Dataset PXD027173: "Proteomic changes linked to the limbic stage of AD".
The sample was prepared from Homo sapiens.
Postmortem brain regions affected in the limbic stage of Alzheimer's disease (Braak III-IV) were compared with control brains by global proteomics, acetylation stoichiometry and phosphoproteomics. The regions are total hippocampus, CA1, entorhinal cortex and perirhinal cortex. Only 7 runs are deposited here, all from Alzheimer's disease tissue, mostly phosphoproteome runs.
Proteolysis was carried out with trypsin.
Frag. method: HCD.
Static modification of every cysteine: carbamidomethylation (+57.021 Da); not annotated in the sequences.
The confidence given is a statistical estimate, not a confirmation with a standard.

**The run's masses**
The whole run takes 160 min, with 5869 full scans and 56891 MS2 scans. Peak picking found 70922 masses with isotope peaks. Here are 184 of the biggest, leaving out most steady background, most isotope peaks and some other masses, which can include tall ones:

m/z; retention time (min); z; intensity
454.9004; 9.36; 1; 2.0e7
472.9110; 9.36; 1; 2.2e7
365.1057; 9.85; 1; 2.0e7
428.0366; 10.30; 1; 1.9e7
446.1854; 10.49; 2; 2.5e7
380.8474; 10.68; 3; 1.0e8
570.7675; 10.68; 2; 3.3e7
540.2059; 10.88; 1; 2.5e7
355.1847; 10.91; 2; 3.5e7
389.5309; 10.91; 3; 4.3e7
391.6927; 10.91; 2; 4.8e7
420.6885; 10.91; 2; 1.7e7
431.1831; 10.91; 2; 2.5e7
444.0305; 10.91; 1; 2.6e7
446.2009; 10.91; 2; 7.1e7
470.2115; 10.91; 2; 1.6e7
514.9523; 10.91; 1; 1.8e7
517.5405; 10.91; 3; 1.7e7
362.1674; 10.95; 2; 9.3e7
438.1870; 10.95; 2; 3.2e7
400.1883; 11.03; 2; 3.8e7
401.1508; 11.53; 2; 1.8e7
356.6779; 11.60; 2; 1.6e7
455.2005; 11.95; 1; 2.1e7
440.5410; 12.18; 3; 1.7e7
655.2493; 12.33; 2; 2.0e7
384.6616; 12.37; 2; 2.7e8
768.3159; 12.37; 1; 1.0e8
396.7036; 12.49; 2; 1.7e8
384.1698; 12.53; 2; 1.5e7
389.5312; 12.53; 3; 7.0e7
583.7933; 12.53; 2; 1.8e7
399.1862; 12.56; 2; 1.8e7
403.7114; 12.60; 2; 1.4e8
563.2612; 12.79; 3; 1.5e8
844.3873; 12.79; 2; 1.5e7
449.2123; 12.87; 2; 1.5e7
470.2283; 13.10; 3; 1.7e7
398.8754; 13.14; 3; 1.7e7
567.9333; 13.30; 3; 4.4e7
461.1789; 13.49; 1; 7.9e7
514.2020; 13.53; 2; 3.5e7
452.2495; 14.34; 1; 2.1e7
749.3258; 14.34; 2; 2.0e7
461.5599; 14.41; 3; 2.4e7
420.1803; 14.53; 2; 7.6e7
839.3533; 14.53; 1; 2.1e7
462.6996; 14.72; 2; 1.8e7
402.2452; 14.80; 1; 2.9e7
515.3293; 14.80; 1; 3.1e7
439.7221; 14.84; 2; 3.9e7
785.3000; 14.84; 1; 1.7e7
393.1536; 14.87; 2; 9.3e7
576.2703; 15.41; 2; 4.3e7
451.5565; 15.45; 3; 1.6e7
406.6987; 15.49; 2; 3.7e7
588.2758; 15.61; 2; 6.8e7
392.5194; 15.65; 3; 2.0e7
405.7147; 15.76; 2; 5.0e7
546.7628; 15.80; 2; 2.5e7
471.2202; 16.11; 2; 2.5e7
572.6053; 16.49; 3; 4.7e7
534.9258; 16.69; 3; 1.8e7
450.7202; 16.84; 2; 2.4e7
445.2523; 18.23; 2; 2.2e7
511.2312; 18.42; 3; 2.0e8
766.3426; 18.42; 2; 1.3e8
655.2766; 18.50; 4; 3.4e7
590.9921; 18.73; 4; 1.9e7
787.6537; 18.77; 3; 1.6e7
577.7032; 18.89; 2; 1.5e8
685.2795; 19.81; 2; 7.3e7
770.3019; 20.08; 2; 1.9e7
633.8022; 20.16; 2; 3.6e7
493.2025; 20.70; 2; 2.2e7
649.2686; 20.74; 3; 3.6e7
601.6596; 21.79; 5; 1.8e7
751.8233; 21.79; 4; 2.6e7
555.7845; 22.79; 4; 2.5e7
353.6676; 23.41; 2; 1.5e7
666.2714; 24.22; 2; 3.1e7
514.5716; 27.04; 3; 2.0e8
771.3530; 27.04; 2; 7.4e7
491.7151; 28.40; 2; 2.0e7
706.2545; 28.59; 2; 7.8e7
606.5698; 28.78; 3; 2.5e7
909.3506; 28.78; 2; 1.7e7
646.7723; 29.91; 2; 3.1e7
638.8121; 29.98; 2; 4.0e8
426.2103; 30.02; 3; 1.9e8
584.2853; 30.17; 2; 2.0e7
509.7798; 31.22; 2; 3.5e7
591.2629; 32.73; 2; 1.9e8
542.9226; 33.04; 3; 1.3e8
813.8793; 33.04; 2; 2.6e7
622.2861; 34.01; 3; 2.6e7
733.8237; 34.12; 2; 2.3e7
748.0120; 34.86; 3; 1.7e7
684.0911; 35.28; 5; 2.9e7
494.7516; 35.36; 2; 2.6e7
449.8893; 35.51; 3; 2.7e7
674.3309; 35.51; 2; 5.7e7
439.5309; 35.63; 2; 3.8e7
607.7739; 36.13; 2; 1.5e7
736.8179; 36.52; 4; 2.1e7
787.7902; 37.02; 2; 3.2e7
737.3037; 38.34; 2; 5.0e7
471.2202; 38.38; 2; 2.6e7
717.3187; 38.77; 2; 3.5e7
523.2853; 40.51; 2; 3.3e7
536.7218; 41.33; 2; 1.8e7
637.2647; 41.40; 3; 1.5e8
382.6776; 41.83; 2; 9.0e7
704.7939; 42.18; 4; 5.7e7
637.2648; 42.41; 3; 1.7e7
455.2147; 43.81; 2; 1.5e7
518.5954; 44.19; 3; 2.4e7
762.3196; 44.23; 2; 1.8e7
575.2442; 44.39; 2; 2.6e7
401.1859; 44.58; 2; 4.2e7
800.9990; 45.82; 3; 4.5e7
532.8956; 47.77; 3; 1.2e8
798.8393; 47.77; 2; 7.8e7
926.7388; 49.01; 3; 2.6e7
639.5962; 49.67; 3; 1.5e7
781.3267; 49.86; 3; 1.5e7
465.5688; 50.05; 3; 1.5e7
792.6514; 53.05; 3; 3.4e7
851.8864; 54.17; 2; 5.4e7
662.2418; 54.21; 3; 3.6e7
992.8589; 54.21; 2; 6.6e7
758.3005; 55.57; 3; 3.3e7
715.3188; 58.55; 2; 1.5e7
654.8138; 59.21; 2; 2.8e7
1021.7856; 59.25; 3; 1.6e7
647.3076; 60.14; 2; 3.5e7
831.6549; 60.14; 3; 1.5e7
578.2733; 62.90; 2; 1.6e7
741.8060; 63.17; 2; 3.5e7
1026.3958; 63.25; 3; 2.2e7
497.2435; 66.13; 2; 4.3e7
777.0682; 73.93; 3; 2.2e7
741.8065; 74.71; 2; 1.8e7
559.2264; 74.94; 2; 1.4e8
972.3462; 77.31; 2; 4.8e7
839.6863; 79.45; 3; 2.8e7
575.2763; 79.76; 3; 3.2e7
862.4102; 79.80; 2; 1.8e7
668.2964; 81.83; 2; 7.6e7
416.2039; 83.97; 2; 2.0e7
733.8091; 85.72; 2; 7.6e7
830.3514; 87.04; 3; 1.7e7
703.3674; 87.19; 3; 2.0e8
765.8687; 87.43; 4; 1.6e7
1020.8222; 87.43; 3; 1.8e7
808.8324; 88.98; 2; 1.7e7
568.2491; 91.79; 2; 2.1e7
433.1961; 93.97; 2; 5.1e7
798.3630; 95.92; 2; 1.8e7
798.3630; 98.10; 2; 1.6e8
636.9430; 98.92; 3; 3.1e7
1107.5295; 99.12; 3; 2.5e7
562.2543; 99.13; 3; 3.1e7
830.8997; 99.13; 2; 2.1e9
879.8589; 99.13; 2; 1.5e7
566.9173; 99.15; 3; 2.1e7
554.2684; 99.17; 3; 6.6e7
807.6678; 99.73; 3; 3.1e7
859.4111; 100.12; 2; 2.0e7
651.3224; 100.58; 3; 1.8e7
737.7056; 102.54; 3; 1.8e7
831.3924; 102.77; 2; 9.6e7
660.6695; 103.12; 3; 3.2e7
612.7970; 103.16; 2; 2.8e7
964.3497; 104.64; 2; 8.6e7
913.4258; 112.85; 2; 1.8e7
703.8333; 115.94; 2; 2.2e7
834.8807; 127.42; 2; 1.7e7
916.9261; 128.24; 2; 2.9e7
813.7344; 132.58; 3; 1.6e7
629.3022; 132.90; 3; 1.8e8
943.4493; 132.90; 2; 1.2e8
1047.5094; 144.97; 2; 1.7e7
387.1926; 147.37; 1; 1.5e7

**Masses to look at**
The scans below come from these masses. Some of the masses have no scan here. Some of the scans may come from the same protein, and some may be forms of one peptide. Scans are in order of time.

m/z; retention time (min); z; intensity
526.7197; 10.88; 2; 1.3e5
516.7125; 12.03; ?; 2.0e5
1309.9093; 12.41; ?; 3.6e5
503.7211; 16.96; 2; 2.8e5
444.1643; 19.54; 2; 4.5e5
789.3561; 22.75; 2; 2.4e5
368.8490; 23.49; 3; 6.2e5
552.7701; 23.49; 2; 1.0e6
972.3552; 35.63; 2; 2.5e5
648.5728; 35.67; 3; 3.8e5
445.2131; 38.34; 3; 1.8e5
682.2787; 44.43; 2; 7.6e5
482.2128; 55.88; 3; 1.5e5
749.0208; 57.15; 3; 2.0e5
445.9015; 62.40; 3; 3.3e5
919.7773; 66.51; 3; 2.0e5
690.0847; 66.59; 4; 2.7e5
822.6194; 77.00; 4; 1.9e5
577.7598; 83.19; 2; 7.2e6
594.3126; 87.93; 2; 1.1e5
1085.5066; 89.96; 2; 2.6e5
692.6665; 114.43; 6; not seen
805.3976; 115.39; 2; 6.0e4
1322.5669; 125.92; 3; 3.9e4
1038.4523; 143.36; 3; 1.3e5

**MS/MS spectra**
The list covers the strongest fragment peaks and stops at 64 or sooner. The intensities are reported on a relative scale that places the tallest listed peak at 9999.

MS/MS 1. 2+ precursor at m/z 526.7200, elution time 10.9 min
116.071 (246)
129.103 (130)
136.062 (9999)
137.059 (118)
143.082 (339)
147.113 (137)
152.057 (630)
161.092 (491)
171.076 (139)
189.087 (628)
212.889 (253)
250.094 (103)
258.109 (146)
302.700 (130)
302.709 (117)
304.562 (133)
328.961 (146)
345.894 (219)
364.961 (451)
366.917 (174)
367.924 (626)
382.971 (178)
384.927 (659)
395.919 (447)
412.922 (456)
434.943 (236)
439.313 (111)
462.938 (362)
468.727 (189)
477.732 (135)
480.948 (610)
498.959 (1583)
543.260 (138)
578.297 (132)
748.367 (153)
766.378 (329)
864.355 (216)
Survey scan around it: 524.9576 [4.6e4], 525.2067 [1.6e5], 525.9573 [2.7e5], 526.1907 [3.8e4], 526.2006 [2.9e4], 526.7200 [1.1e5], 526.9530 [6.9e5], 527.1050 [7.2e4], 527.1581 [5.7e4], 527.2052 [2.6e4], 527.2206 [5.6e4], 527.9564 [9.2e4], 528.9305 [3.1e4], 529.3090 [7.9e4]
First choice: STSTSS[Phospho]M[Oxidation]KK, 35%; alternatively STS[Phospho]TSSM[Oxidation]KK, 25%; alternatively STSTS[Phospho]SM[Oxidation]KK, 25%; alternatively STST[Phospho]SSM[Oxidation]KK, 5%
Ion assignments (first sequence): y1-H2O at 129.103, y1 at 147.113, a2 at 161.092, b2-H2O at 171.076, b2 at 189.087, b3-H2O at 258.109, parent-H3PO4++ at 477.732, y5-H3PO4 at 578.297, y7-H3PO4 at 766.378, y7 at 864.355

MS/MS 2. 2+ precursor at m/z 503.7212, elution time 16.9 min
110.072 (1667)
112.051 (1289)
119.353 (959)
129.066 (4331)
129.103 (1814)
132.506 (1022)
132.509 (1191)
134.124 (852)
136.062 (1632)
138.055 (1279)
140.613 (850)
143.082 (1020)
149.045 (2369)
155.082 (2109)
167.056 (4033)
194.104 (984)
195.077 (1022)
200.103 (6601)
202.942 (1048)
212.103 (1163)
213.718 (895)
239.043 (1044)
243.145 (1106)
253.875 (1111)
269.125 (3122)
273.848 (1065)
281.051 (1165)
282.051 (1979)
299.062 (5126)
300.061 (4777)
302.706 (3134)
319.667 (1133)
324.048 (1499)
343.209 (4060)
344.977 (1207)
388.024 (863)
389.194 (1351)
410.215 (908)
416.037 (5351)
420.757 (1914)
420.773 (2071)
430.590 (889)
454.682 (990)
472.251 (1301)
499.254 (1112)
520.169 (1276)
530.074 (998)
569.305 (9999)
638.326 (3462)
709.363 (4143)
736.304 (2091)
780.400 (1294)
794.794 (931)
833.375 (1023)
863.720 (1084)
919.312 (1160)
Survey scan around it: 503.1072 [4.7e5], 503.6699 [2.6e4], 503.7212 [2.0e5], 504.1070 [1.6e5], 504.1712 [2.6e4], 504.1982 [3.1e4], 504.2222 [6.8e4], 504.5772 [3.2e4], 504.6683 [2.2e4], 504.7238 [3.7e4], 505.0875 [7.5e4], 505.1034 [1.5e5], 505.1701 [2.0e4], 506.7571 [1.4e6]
First choice: GAAAS[Phospho]PEPAR, 99%
Ion assignments: b2 at 129.066, b3 at 200.103, y6-H3PO4++ at 319.667, y3 at 343.209, y4 at 472.251, y5 at 569.305, y6-H3PO4 at 638.326, y7-H3PO4 at 709.363, y6 at 736.304, y8-H3PO4 at 780.400

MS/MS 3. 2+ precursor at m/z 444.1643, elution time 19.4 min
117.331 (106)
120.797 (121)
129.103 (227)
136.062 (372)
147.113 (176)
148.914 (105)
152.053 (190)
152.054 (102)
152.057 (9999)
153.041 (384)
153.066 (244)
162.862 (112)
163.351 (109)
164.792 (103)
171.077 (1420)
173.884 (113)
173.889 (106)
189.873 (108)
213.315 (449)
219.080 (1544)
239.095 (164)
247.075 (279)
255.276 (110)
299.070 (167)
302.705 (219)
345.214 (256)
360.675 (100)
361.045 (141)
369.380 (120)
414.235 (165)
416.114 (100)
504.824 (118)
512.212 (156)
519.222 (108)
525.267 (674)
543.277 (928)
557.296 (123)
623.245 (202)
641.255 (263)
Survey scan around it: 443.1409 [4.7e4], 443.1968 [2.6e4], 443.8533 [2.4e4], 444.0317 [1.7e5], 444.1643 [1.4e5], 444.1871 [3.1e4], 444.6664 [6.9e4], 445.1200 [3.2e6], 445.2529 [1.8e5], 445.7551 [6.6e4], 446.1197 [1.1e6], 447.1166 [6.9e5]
First choice: DMES[Phospho]PTK, 98%
Ion assignments: y1-H2O at 129.103, y1 at 147.113, a2 at 219.080, b2 at 247.075, y3 at 345.214, y4-H3PO4 at 414.235, y4 at 512.212, y5-H3PO4 at 543.277, y5-H2O at 623.245, y5 at 641.255

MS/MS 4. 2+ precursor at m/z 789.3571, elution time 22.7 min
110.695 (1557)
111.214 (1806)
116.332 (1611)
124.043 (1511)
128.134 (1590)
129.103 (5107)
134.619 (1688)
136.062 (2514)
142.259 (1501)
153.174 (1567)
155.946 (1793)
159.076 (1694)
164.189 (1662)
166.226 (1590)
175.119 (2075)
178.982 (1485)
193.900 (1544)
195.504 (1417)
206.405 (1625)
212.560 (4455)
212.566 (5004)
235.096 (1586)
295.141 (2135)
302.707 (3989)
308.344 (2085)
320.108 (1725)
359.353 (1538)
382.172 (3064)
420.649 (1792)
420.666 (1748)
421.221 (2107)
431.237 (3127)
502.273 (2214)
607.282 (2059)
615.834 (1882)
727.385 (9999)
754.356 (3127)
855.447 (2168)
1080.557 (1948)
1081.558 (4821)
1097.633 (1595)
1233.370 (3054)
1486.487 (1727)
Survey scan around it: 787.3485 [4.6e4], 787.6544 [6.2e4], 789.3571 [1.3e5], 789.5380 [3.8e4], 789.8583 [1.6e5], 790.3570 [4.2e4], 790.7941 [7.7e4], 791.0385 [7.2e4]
First choice: SATAS[Phospho]PQQPQAQQR, 85%; alternatively SAT[Phospho]ASPQQPQAQQR, 15%
Ion assignments (first sequence): b2 at 159.076, y1 at 175.119, y3 at 431.237, y4 at 502.273, y6 at 727.385, y7 at 855.447, y9 at 1080.557

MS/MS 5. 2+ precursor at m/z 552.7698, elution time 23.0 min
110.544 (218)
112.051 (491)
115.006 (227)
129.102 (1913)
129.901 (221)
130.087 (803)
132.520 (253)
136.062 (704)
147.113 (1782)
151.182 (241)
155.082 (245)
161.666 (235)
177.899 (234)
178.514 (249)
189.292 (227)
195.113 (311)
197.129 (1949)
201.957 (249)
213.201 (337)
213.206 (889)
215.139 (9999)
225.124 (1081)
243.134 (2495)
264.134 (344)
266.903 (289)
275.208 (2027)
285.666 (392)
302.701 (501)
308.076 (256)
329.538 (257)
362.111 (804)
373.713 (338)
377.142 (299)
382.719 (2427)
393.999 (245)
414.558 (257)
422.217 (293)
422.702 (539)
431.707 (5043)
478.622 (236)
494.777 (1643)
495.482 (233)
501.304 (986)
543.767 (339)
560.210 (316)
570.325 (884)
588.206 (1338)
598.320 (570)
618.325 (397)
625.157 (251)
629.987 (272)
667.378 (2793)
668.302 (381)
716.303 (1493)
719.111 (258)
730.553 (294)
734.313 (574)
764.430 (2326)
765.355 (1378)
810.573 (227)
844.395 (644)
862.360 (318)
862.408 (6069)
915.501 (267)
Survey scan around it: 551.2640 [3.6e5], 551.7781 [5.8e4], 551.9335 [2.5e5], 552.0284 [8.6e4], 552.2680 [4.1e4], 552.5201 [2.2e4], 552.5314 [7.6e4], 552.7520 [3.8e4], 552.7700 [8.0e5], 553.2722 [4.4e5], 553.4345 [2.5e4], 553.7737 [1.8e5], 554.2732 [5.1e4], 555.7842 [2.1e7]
First choice: ELPPS[Phospho]PEKK, 99%
Ion assignments: y1-H2O at 129.102, y1-NH3 at 130.087, y1 at 147.113, internal PP at 195.113, a2 at 215.139, b2-H2O at 225.124, b2 at 243.134, y2 at 275.208, y5-H3PO4++ at 285.666, internal PPS[Phospho] at 362.111, y7-H3PO4++ at 382.719, y7-H2O++ at 422.702, y7++ at 431.707, y4 at 501.304, parent-H2O++ at 543.767, y5-H3PO4 at 570.325, internal PPS[Phospho]PE at 588.206, y6-H3PO4 at 667.378, y5 at 668.302, internal PPS[Phospho]PEK at 716.303, y7-H3PO4 at 764.430, y6 at 765.355, y7-H2O at 844.395, y7 at 862.408

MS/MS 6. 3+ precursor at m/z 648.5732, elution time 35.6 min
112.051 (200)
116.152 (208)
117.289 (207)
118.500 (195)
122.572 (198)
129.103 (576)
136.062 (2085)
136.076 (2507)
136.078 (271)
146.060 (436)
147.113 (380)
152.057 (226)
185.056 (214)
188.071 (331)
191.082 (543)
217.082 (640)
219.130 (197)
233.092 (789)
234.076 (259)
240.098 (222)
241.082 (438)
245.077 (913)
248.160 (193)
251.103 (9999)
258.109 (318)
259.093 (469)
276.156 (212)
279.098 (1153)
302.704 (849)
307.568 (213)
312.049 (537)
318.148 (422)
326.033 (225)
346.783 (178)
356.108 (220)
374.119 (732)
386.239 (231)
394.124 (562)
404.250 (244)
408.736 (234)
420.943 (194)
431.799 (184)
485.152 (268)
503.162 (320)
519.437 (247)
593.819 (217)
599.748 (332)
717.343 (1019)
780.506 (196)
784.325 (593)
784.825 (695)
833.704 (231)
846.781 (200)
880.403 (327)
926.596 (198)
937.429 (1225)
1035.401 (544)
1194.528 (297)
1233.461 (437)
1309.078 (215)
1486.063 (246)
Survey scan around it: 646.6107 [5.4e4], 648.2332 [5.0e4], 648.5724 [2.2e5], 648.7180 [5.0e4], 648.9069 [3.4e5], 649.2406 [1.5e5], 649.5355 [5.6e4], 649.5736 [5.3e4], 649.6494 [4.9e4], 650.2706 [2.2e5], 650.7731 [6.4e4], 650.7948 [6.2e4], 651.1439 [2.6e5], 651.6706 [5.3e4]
First choice: DYDEEEQGYDS[Phospho]EKEK, 99%
Ion assignments: y1-H2O at 129.103, imm. Y at 136.076, y1 at 147.113, internal DE-CO at 217.082, internal EQ-H2O at 240.098, internal EE-H2O at 241.082, internal DE at 245.077, a2 at 251.103, internal EQ at 258.109, internal EE at 259.093, y2 at 276.156, b2 at 279.098, internal DEE-H2O at 356.108, internal DEE at 374.119, y3-H2O at 386.239, b3 at 394.124, y3 at 404.250, internal DEEE at 503.162, y6-H3PO4 at 717.343, y13-H3PO4++ at 784.325, y13-H3PO4++ isotope at 784.825, y7-H3PO4 at 880.403, y8-H3PO4 at 937.429, y8 at 1035.401, y10-H3PO4 at 1194.528

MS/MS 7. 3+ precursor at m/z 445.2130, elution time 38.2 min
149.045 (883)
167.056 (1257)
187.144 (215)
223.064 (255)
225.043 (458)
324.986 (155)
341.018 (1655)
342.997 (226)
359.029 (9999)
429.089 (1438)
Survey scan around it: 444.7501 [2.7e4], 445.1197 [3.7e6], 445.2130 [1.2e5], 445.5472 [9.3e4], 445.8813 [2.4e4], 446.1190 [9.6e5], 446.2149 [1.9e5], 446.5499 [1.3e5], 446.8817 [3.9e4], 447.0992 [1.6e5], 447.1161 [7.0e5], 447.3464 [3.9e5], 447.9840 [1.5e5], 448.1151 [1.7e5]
First choice: TLQNT[Phospho]PSLHSR, 30%; alternatively TLQNTPSLHS[Phospho]R, 15%; alternatively TLQNTPS[Phospho]LHSR, 10%
Ion assignments (first sequence): a2 at 187.144

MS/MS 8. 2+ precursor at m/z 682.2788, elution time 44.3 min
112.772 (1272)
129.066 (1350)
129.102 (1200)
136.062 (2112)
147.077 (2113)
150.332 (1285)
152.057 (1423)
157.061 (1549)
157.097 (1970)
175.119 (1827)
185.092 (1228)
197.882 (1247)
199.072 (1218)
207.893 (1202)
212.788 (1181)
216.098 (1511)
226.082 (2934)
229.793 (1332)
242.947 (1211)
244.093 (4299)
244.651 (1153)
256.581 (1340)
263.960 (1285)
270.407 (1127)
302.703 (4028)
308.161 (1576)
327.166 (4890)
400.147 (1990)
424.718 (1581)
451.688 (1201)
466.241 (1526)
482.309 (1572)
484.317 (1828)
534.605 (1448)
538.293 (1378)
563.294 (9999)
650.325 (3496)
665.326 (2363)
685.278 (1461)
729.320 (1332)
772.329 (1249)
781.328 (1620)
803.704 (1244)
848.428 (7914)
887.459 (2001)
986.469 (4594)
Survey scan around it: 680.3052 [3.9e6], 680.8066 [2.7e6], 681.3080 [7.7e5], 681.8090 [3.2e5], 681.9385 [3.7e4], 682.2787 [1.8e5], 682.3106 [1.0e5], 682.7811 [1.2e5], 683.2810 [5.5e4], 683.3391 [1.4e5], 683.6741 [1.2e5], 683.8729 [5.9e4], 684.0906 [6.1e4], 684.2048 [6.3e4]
First choice: SSSSS[Phospho]PTSPGSFR, 30%; alternatively SS[Phospho]SSSPTSPGSFR, 25%; alternatively S[Phospho]SSSSPTSPGSFR, 15%; alternatively SSS[Phospho]SSPTSPGSFR, 10%
Ion assignments (first sequence): a2 at 147.077, b2-H2O at 157.061, y1 at 175.119, b3-H2O at 244.093, y8++ at 424.718, y4 at 466.241, y5 at 563.294, y6 at 650.325, y8 at 848.428

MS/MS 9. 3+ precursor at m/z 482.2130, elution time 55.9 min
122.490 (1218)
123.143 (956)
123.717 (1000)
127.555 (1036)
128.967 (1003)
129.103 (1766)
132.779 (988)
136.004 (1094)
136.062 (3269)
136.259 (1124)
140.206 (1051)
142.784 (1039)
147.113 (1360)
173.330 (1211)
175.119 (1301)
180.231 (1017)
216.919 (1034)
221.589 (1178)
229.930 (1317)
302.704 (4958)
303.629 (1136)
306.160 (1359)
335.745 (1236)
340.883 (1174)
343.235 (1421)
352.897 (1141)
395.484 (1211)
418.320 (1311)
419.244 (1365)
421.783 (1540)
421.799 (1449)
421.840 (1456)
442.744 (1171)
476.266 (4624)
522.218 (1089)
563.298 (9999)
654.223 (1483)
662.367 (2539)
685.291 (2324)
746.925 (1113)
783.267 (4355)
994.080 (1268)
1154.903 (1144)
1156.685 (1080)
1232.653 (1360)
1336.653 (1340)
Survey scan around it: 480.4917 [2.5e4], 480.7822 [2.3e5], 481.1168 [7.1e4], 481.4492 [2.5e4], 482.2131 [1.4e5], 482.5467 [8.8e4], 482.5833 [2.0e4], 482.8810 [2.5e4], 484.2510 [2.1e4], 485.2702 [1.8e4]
First choice: S[Phospho]RSGEGEVSGLMR, 55%; alternatively SRS[Phospho]GEGEVSGLMR, 45%
Ion assignments (first sequence): y1 at 175.119, y2 at 306.160, y3 at 419.244, y4 at 476.266, y5 at 563.298, b6 at 654.223, y6 at 662.367, b7-H3PO4 at 685.291, b7 at 783.267

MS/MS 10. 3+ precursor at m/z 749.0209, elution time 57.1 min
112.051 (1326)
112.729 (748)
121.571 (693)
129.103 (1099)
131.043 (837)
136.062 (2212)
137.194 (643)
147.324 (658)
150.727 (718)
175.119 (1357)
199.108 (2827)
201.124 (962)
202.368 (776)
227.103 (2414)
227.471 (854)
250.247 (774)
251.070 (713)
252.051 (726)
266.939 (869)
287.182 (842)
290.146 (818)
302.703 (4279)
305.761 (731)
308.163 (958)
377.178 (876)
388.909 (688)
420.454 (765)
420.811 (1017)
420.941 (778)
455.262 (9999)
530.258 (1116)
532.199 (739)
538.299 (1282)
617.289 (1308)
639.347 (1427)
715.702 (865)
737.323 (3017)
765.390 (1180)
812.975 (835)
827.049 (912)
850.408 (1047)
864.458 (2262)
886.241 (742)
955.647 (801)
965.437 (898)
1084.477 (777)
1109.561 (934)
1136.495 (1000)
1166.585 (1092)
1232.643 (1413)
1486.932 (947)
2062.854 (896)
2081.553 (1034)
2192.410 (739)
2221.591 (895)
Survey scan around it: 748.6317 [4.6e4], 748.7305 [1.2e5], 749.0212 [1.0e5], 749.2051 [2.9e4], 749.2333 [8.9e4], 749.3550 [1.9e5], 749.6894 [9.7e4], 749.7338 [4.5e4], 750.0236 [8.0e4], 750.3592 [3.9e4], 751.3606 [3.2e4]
First choice: PEEGRPVVSGTGNDITT[Phospho]PPNK, 95%
Ion assignments: y1-H2O at 129.103, a2 at 199.108, b2 at 227.103, y4 at 455.262, y5-H3PO4 at 538.299, y6-H3PO4 at 639.347, y6 at 737.323, b7 at 765.390, y7 at 850.408, b8 at 864.458, y8 at 965.437, b11 at 1109.561, y10 at 1136.495, b12 at 1166.585

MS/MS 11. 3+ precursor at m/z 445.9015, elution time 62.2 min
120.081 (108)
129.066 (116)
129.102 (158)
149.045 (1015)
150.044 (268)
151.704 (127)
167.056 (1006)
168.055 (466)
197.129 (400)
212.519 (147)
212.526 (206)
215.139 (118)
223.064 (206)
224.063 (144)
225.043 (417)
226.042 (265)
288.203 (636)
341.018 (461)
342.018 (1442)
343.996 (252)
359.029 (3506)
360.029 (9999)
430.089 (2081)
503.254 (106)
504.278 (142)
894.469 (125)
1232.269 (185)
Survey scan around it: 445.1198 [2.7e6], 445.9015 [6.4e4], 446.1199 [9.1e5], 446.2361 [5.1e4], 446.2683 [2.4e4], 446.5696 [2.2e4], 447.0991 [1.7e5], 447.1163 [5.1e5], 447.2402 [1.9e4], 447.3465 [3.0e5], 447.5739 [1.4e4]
First choice: QEAILNYESLR, 65%
Ion assignments: y2 at 288.203, y4 at 504.278, y7 at 894.469

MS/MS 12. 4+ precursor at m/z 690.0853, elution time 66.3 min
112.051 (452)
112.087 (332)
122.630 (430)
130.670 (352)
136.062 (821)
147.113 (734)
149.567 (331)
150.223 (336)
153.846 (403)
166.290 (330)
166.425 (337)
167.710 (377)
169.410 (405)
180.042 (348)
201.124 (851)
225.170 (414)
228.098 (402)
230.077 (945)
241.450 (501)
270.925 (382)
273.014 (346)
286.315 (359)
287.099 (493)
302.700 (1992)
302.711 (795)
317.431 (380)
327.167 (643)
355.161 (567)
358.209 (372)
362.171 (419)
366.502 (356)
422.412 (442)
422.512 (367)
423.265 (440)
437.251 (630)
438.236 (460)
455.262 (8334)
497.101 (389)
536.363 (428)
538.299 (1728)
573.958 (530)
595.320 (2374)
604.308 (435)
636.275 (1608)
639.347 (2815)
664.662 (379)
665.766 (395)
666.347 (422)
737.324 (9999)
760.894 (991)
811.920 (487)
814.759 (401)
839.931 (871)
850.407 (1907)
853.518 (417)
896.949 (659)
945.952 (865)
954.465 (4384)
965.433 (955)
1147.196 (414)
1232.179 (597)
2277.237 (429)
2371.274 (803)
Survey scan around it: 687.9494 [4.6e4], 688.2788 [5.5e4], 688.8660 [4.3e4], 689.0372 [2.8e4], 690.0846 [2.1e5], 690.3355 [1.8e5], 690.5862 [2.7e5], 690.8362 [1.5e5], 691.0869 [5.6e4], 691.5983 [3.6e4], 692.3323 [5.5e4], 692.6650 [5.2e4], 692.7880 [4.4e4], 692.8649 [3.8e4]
Against scan 10, the neutral mass is about 512.27 Da heavier. Shared peaks include scan 10's y4, y6, y7 and y8.
First choice: DGIARPEEGRPVVSGTGNDITT[Phospho]PPNK, 90%
Ion assignments: imm. R-NH3 at 112.087, y1 at 147.113, internal ND at 230.077, internal GND at 287.099, y3 at 358.209, y4-H2O at 437.251, y4-NH3 at 438.236, y4 at 455.262, y5-H3PO4 at 538.299, y5 at 636.275, y6-H3PO4 at 639.347, y6 at 737.324, b15++ at 760.894, b17++ at 839.931, y7 at 850.407, b18++ at 896.949, b19-NH3++ at 945.952, b19++ at 954.465, y8 at 965.433

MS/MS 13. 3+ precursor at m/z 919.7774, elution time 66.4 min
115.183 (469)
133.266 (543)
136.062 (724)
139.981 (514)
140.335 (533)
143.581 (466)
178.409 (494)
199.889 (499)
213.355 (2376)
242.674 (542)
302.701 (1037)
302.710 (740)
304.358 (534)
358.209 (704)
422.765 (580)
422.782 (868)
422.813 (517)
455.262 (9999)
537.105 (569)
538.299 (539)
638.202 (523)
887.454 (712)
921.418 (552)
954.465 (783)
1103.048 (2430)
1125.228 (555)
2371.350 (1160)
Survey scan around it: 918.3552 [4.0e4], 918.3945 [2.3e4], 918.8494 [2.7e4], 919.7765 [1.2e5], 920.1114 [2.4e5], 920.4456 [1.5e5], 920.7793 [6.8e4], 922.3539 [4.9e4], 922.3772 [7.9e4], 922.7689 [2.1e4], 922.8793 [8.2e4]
The same neutral mass as scan 12, in a different charge state and at about the same time. Recurring here: that scan's b19++, y3 and y4.
First choice: DGIARPEEGRPVVSGTGNDITT[Phospho]PPNK, 55%
Ion assignments: y3 at 358.209, y4 at 455.262, y5-H3PO4 at 538.299, b19++ at 954.465, b22-H3PO4++ at 1103.048

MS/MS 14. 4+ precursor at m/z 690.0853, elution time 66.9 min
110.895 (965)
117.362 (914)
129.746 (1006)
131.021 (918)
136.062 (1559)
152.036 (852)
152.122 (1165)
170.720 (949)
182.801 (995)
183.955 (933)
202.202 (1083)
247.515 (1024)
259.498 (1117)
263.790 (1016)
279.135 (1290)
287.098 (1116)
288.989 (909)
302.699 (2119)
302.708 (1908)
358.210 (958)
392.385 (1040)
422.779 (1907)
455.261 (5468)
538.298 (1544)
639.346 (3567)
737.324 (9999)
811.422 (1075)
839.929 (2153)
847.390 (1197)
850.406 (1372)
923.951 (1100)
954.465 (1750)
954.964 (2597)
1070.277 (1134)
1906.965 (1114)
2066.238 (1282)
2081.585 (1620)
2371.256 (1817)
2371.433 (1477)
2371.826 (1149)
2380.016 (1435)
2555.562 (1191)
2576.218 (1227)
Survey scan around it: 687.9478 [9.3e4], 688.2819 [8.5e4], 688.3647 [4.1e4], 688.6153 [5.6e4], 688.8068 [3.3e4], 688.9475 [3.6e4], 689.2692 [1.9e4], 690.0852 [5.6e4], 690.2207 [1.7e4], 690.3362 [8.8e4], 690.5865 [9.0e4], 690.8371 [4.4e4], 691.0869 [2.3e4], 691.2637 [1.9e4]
The same precursor as scan 12. The peaks in common include scan 12's b17++, b19++, y3, y4, y6 and y7.
First choice: DGIARPEEGRPVVSGTGNDITT[Phospho]PPNK, 85%
Ion assignments: internal GND at 287.098, y3 at 358.210, y4 at 455.261, y5-H3PO4 at 538.298, y6-H3PO4 at 639.346, y6 at 737.324, b16++ at 811.422, b17++ at 839.929, y7 at 850.406, b19++ at 954.465, b19++ isotope at 954.964

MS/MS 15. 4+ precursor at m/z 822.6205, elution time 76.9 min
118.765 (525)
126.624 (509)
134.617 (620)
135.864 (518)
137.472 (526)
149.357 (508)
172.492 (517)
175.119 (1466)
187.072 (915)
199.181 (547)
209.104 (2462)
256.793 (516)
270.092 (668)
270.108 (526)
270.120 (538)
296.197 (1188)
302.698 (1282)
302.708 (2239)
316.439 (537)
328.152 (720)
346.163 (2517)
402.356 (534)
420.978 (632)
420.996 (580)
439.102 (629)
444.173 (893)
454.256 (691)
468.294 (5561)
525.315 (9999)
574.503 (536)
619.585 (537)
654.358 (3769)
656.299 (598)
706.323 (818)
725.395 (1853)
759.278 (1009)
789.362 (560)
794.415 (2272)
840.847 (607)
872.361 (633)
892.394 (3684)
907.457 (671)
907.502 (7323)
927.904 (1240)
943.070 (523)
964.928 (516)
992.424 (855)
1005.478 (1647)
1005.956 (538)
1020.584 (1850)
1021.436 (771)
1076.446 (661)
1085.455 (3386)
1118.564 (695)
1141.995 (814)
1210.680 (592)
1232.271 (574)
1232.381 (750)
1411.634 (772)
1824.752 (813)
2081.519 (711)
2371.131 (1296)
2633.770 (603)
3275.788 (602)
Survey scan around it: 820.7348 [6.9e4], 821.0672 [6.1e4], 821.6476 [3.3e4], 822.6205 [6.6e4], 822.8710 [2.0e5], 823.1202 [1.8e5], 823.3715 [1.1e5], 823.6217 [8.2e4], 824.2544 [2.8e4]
First choice: AHHPTSQHGDLETPSSGDEGEILS[Phospho]AEGPPVR, 90%
Ion assignments: y1 at 175.119, internal EG at 187.072, b2 at 209.104, b3-H2O at 328.152, b3 at 346.163, internal PSSGD at 444.173, y9-H3PO4++ at 454.256, y4 at 468.294, y5 at 525.315, y6 at 654.358, b13++ at 706.323, y7 at 725.395, b15-H2O++ at 789.362, y8-H3PO4 at 794.415, y8 at 892.394, y9-H3PO4 at 907.502, b18++ at 927.904, b19++ at 992.424, y9 at 1005.478, y10-H3PO4 at 1020.584, b21-H2O++ at 1076.446, b21++ at 1085.455, y10 at 1118.564, b22++ at 1141.995, b13 at 1411.634

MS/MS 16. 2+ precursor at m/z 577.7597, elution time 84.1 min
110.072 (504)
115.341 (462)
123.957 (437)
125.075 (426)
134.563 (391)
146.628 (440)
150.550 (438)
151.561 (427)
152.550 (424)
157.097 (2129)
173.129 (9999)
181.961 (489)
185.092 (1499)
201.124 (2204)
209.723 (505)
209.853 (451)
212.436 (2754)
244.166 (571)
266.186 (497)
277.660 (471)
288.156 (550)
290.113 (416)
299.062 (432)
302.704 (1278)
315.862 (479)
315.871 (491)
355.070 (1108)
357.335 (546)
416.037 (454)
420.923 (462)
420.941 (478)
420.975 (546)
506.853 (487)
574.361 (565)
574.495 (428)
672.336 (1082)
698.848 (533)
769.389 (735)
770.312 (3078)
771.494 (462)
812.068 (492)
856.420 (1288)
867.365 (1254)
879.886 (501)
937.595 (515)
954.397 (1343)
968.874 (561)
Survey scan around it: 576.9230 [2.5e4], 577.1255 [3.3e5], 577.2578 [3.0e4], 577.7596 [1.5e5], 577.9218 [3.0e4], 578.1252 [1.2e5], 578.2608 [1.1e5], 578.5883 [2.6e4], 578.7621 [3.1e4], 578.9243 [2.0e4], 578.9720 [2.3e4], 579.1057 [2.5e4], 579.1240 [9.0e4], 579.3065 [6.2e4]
First choice: LSSRHT[Phospho]M[Oxidation]AR, 70%; alternatively LSS[Phospho]RHTM[Oxidation]AR, 15%
Ion assignments (first sequence): imm. H at 110.072, a2 at 173.129, b2 at 201.124, b3 at 288.156, y6-H3PO4 at 769.389, y7-H3PO4 at 856.420, y6 at 867.365, y7 at 954.397

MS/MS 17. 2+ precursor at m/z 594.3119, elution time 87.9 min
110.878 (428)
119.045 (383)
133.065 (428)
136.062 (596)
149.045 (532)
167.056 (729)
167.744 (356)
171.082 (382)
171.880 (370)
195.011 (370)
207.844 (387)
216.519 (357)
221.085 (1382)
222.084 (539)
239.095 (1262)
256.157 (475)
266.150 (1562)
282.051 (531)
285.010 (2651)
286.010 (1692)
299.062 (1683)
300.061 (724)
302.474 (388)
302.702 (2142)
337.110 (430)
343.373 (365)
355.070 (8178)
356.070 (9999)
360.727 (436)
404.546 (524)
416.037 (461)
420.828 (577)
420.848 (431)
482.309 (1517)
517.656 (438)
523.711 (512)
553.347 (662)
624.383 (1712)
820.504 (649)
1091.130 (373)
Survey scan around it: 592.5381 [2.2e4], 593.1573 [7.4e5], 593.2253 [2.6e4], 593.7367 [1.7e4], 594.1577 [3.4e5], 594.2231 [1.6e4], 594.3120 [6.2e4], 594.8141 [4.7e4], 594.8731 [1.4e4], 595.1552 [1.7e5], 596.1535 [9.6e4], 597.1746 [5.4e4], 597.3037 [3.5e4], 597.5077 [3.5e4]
First choice: SLS[Phospho]PVAAPPLR, 60%; alternatively S[Phospho]LSPVAAPPLR, 30%
Ion assignments (first sequence): y4 at 482.309, y5 at 553.347, y6 at 624.383, y8 at 820.504

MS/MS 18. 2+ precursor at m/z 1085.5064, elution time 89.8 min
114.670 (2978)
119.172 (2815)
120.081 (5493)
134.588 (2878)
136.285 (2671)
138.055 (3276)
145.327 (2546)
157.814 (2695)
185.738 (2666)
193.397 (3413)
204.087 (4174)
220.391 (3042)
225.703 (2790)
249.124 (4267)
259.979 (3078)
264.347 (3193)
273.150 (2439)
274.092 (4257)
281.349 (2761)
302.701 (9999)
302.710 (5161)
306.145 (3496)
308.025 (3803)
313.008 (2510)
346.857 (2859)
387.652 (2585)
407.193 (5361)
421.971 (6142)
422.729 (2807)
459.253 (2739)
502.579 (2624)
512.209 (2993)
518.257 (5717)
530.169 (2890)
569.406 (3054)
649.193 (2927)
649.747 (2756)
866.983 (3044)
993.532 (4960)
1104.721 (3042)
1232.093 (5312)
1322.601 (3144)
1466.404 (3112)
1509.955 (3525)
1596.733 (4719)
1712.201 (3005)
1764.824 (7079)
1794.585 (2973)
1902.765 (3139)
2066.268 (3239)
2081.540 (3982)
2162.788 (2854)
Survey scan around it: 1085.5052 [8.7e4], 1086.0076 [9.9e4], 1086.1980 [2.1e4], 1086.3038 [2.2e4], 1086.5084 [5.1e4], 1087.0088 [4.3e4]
First choice: SAFTPATATGSSPS[Phospho]PVLGQGEK, 55%
Ion assignments: imm. F at 120.081, b3 at 306.145, b4 at 407.193, y5 at 518.257, y10-H3PO4 at 993.532, y13 at 1322.601

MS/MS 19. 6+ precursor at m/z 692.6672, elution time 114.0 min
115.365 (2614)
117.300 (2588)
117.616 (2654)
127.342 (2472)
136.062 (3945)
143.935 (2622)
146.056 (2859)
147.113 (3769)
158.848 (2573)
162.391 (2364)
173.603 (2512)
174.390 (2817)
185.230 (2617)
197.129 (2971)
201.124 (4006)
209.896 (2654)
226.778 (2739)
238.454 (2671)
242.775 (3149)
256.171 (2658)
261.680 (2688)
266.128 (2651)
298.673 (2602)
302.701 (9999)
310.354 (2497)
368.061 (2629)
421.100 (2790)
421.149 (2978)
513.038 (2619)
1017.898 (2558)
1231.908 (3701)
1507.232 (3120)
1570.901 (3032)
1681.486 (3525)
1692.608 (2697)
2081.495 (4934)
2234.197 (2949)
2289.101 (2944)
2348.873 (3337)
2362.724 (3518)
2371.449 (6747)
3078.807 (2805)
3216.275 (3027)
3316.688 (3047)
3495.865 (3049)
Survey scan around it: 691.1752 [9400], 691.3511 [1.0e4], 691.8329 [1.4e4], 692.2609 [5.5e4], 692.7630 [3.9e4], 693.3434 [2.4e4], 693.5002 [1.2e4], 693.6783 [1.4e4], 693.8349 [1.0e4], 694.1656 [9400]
First choice: none found

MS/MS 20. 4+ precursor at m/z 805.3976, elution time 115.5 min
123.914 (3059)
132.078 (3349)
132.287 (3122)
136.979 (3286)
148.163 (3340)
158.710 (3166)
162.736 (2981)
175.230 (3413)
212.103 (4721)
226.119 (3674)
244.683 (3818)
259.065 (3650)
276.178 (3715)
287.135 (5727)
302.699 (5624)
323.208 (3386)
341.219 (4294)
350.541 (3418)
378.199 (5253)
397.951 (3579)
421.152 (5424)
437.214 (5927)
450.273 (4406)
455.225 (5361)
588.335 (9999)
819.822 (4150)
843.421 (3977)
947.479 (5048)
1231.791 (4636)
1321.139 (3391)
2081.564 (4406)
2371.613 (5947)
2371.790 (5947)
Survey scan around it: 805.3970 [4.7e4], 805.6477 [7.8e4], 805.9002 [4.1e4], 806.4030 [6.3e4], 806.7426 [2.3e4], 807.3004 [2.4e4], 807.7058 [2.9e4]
First choice: ASAGPAPGPVVTAEGLHPSLPS[Phospho]PTGNSTPLGSSK, 30%; alternatively ASAGPAPGPVVTAEGLHPS[Phospho]LPSPTGNSTPLGSSK, 15%; alternatively ASAGPAPGPVVT[Phospho]AEGLHPSLPSPTGNSTPLGSSK, 10%
Ion assignments (first sequence): b3-H2O at 212.103, internal AGP at 226.119, b4 at 287.135, y4 at 378.199, b6-H2O at 437.214, internal PGPVV at 450.273, b6 at 455.225, y6 at 588.335, y10 at 947.479

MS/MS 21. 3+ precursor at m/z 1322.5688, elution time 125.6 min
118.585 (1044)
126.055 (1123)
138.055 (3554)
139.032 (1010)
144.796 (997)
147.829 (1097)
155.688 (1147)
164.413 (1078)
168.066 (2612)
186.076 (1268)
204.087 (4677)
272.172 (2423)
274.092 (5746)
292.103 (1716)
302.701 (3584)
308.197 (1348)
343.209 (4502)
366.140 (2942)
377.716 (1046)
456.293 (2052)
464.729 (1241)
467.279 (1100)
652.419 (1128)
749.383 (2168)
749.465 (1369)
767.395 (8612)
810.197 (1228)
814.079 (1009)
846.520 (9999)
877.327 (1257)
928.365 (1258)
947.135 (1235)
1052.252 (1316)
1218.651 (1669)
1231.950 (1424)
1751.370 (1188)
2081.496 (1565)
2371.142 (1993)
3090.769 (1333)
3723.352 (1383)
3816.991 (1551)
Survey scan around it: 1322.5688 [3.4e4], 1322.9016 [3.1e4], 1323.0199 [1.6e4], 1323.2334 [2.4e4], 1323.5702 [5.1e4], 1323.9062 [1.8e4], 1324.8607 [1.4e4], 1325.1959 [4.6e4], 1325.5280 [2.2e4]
First choice: TASEPPLAPPVS[Phospho]EEEDEEEEEEEDENEPPPVIAPR, 60%
Ion assignments: y2 at 272.172, internal PPL at 308.197, y3 at 343.209, y4 at 456.293, y6 at 652.419, b8-H2O at 749.383, y7 at 749.465, b8 at 767.395, y8 at 846.520, y11 at 1218.651

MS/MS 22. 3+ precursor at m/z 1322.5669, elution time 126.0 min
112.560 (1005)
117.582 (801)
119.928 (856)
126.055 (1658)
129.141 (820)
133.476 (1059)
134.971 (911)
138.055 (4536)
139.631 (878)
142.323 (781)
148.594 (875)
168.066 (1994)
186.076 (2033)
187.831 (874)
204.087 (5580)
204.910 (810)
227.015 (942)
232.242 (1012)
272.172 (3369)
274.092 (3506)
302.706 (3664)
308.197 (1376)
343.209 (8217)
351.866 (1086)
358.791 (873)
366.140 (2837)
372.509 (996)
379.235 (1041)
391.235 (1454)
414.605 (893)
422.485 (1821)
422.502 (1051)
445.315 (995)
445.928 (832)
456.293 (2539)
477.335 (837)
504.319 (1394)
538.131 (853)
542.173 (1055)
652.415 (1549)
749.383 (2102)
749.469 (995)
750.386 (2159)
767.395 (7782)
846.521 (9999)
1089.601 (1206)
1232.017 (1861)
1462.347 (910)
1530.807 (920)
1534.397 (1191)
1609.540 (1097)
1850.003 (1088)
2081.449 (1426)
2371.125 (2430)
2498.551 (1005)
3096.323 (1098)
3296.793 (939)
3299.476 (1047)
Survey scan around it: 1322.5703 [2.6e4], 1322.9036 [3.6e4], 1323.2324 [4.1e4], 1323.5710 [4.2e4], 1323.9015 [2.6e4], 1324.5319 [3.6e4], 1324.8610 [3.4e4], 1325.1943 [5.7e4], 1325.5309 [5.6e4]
First choice: TASEPPLAPPVS[Phospho]EEEDEEEEEEEDENEPPPVIAPR, 60%
Ion assignments: y2 at 272.172, internal PPL at 308.197, y3 at 343.209, internal PPLA at 379.235, internal PPPV at 391.235, y4 at 456.293, internal PPPVI at 504.319, y6 at 652.415, b8-H2O at 749.383, y7 at 749.469, b8 at 767.395, y8 at 846.521, y10 at 1089.601, y21-H2O++ at 1232.017

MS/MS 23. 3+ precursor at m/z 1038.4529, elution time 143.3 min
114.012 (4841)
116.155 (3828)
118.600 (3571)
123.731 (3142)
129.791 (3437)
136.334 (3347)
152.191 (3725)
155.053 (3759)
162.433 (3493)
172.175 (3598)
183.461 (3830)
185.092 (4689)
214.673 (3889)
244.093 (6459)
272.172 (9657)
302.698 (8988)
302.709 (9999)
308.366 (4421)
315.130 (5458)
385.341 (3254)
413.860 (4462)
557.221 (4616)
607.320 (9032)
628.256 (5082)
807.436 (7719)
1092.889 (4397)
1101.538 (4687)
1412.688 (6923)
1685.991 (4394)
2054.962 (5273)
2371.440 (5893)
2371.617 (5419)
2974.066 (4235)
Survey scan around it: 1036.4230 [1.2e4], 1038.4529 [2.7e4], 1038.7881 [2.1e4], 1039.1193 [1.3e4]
First choice: [Acetyl]-AAENEASQESALGAYS[Phospho]PVDYMSITSFPR, 40%; alternatively [Acetyl]-AAENEASQESALGAY[Phospho]SPVDYMSITSFPR, 30%; alternatively [Acetyl]-AAENEASQES[Phospho]ALGAYSPVDYMSITSFPR, 15%; alternatively [Acetyl]-AAENEAS[Phospho]QESALGAYSPVDYMSITSFPR, 5%
Ion assignments (first sequence): b2 at 185.092, y2 at 272.172, internal AEN at 315.130, b5 at 557.221, y5 at 607.320, b6 at 628.256, y7 at 807.436, y9 at 1101.538, y12 at 1412.688

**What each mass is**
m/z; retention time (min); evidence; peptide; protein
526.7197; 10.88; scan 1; STSTSS[Phospho]M[Oxidation]KK (site uncertain); MAP4
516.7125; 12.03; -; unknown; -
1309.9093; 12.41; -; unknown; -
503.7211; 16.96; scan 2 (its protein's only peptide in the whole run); GAAAS[Phospho]PEPAR; MXRA7 (rests on one peptide)
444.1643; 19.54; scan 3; DMES[Phospho]PTK; MAP4
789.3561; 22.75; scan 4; SATAS[Phospho]PQQPQAQQR (site uncertain); SORBS1 (or a close relative)
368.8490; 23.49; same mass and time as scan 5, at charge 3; ELPPS[Phospho]PEKK; MAP4
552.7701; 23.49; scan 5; ELPPS[Phospho]PEKK; MAP4
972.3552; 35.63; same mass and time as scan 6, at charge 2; DYDEEEQGYDS[Phospho]EKEK; SRSF11
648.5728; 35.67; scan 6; DYDEEEQGYDS[Phospho]EKEK; SRSF11
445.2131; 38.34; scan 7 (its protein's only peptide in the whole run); TLQNT[Phospho]PSLHSR (only a guess); PEX16, if the peptide is right (rests on one peptide)
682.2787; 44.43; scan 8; SSSSS[Phospho]PTSPGSFR (only a guess); DCLK2, if the peptide is right
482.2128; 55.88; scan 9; S[Phospho]RSGEGEVSGLMR (site uncertain); TRIM28
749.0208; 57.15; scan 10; PEEGRPVVSGTGNDITT[Phospho]PPNK; MAP4
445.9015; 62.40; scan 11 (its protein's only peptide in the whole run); QEAILNYESLR (uncertain); GCC2, if the peptide is right (rests on one peptide)
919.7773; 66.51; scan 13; DGIARPEEGRPVVSGTGNDITT[Phospho]PPNK (uncertain); a variant or close relative of MAP4, if the peptide is right
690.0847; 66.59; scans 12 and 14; DGIARPEEGRPVVSGTGNDITT[Phospho]PPNK; a variant or close relative of MAP4
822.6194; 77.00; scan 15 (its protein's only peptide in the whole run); AHHPTSQHGDLETPSSGDEGEILS[Phospho]AEGPPVR; NCAN (rests on one peptide)
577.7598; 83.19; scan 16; LSSRHT[Phospho]M[Oxidation]AR (site uncertain); SORBS1
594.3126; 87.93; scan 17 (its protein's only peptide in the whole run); SLS[Phospho]PVAAPPLR (site uncertain); RBM15B (rests on one peptide)
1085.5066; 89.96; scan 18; SAFTPATATGSSPS[Phospho]PVLGQGEK (uncertain); ITSN1, if the peptide is right
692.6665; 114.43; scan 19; unknown; -
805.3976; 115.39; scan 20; ASAGPAPGPVVTAEGLHPSLPS[Phospho]PTGNSTPLGSSK (only a guess); TBC1D10B, if the peptide is right
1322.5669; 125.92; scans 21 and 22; TASEPPLAPPVS[Phospho]EEEDEEEEEEEDENEPPPVIAPR (uncertain); PAK3, if the peptide is right
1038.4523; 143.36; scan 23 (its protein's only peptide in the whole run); [Acetyl]-AAENEASQESALGAYS[Phospho]PVDYMSITSFPR (site uncertain); GGT7 (rests on one peptide)

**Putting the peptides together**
- Scans 1, 3, 5, 10, 12 and 14: 5 peptides of Microtubule-associated protein 4 (MAP4, P27816) or of its close relatives. Scan 13 may belong here too.
- Scans 4 and 16: 2 peptides of Isoform 12 of Sorbin and SH3 domain-containing protein 1 (SORBS1, Q9BX66-12). These scans cover residues 911-919 and 1209-1222 of its 1294 residues. 1 of the peptides could also come from a close relative.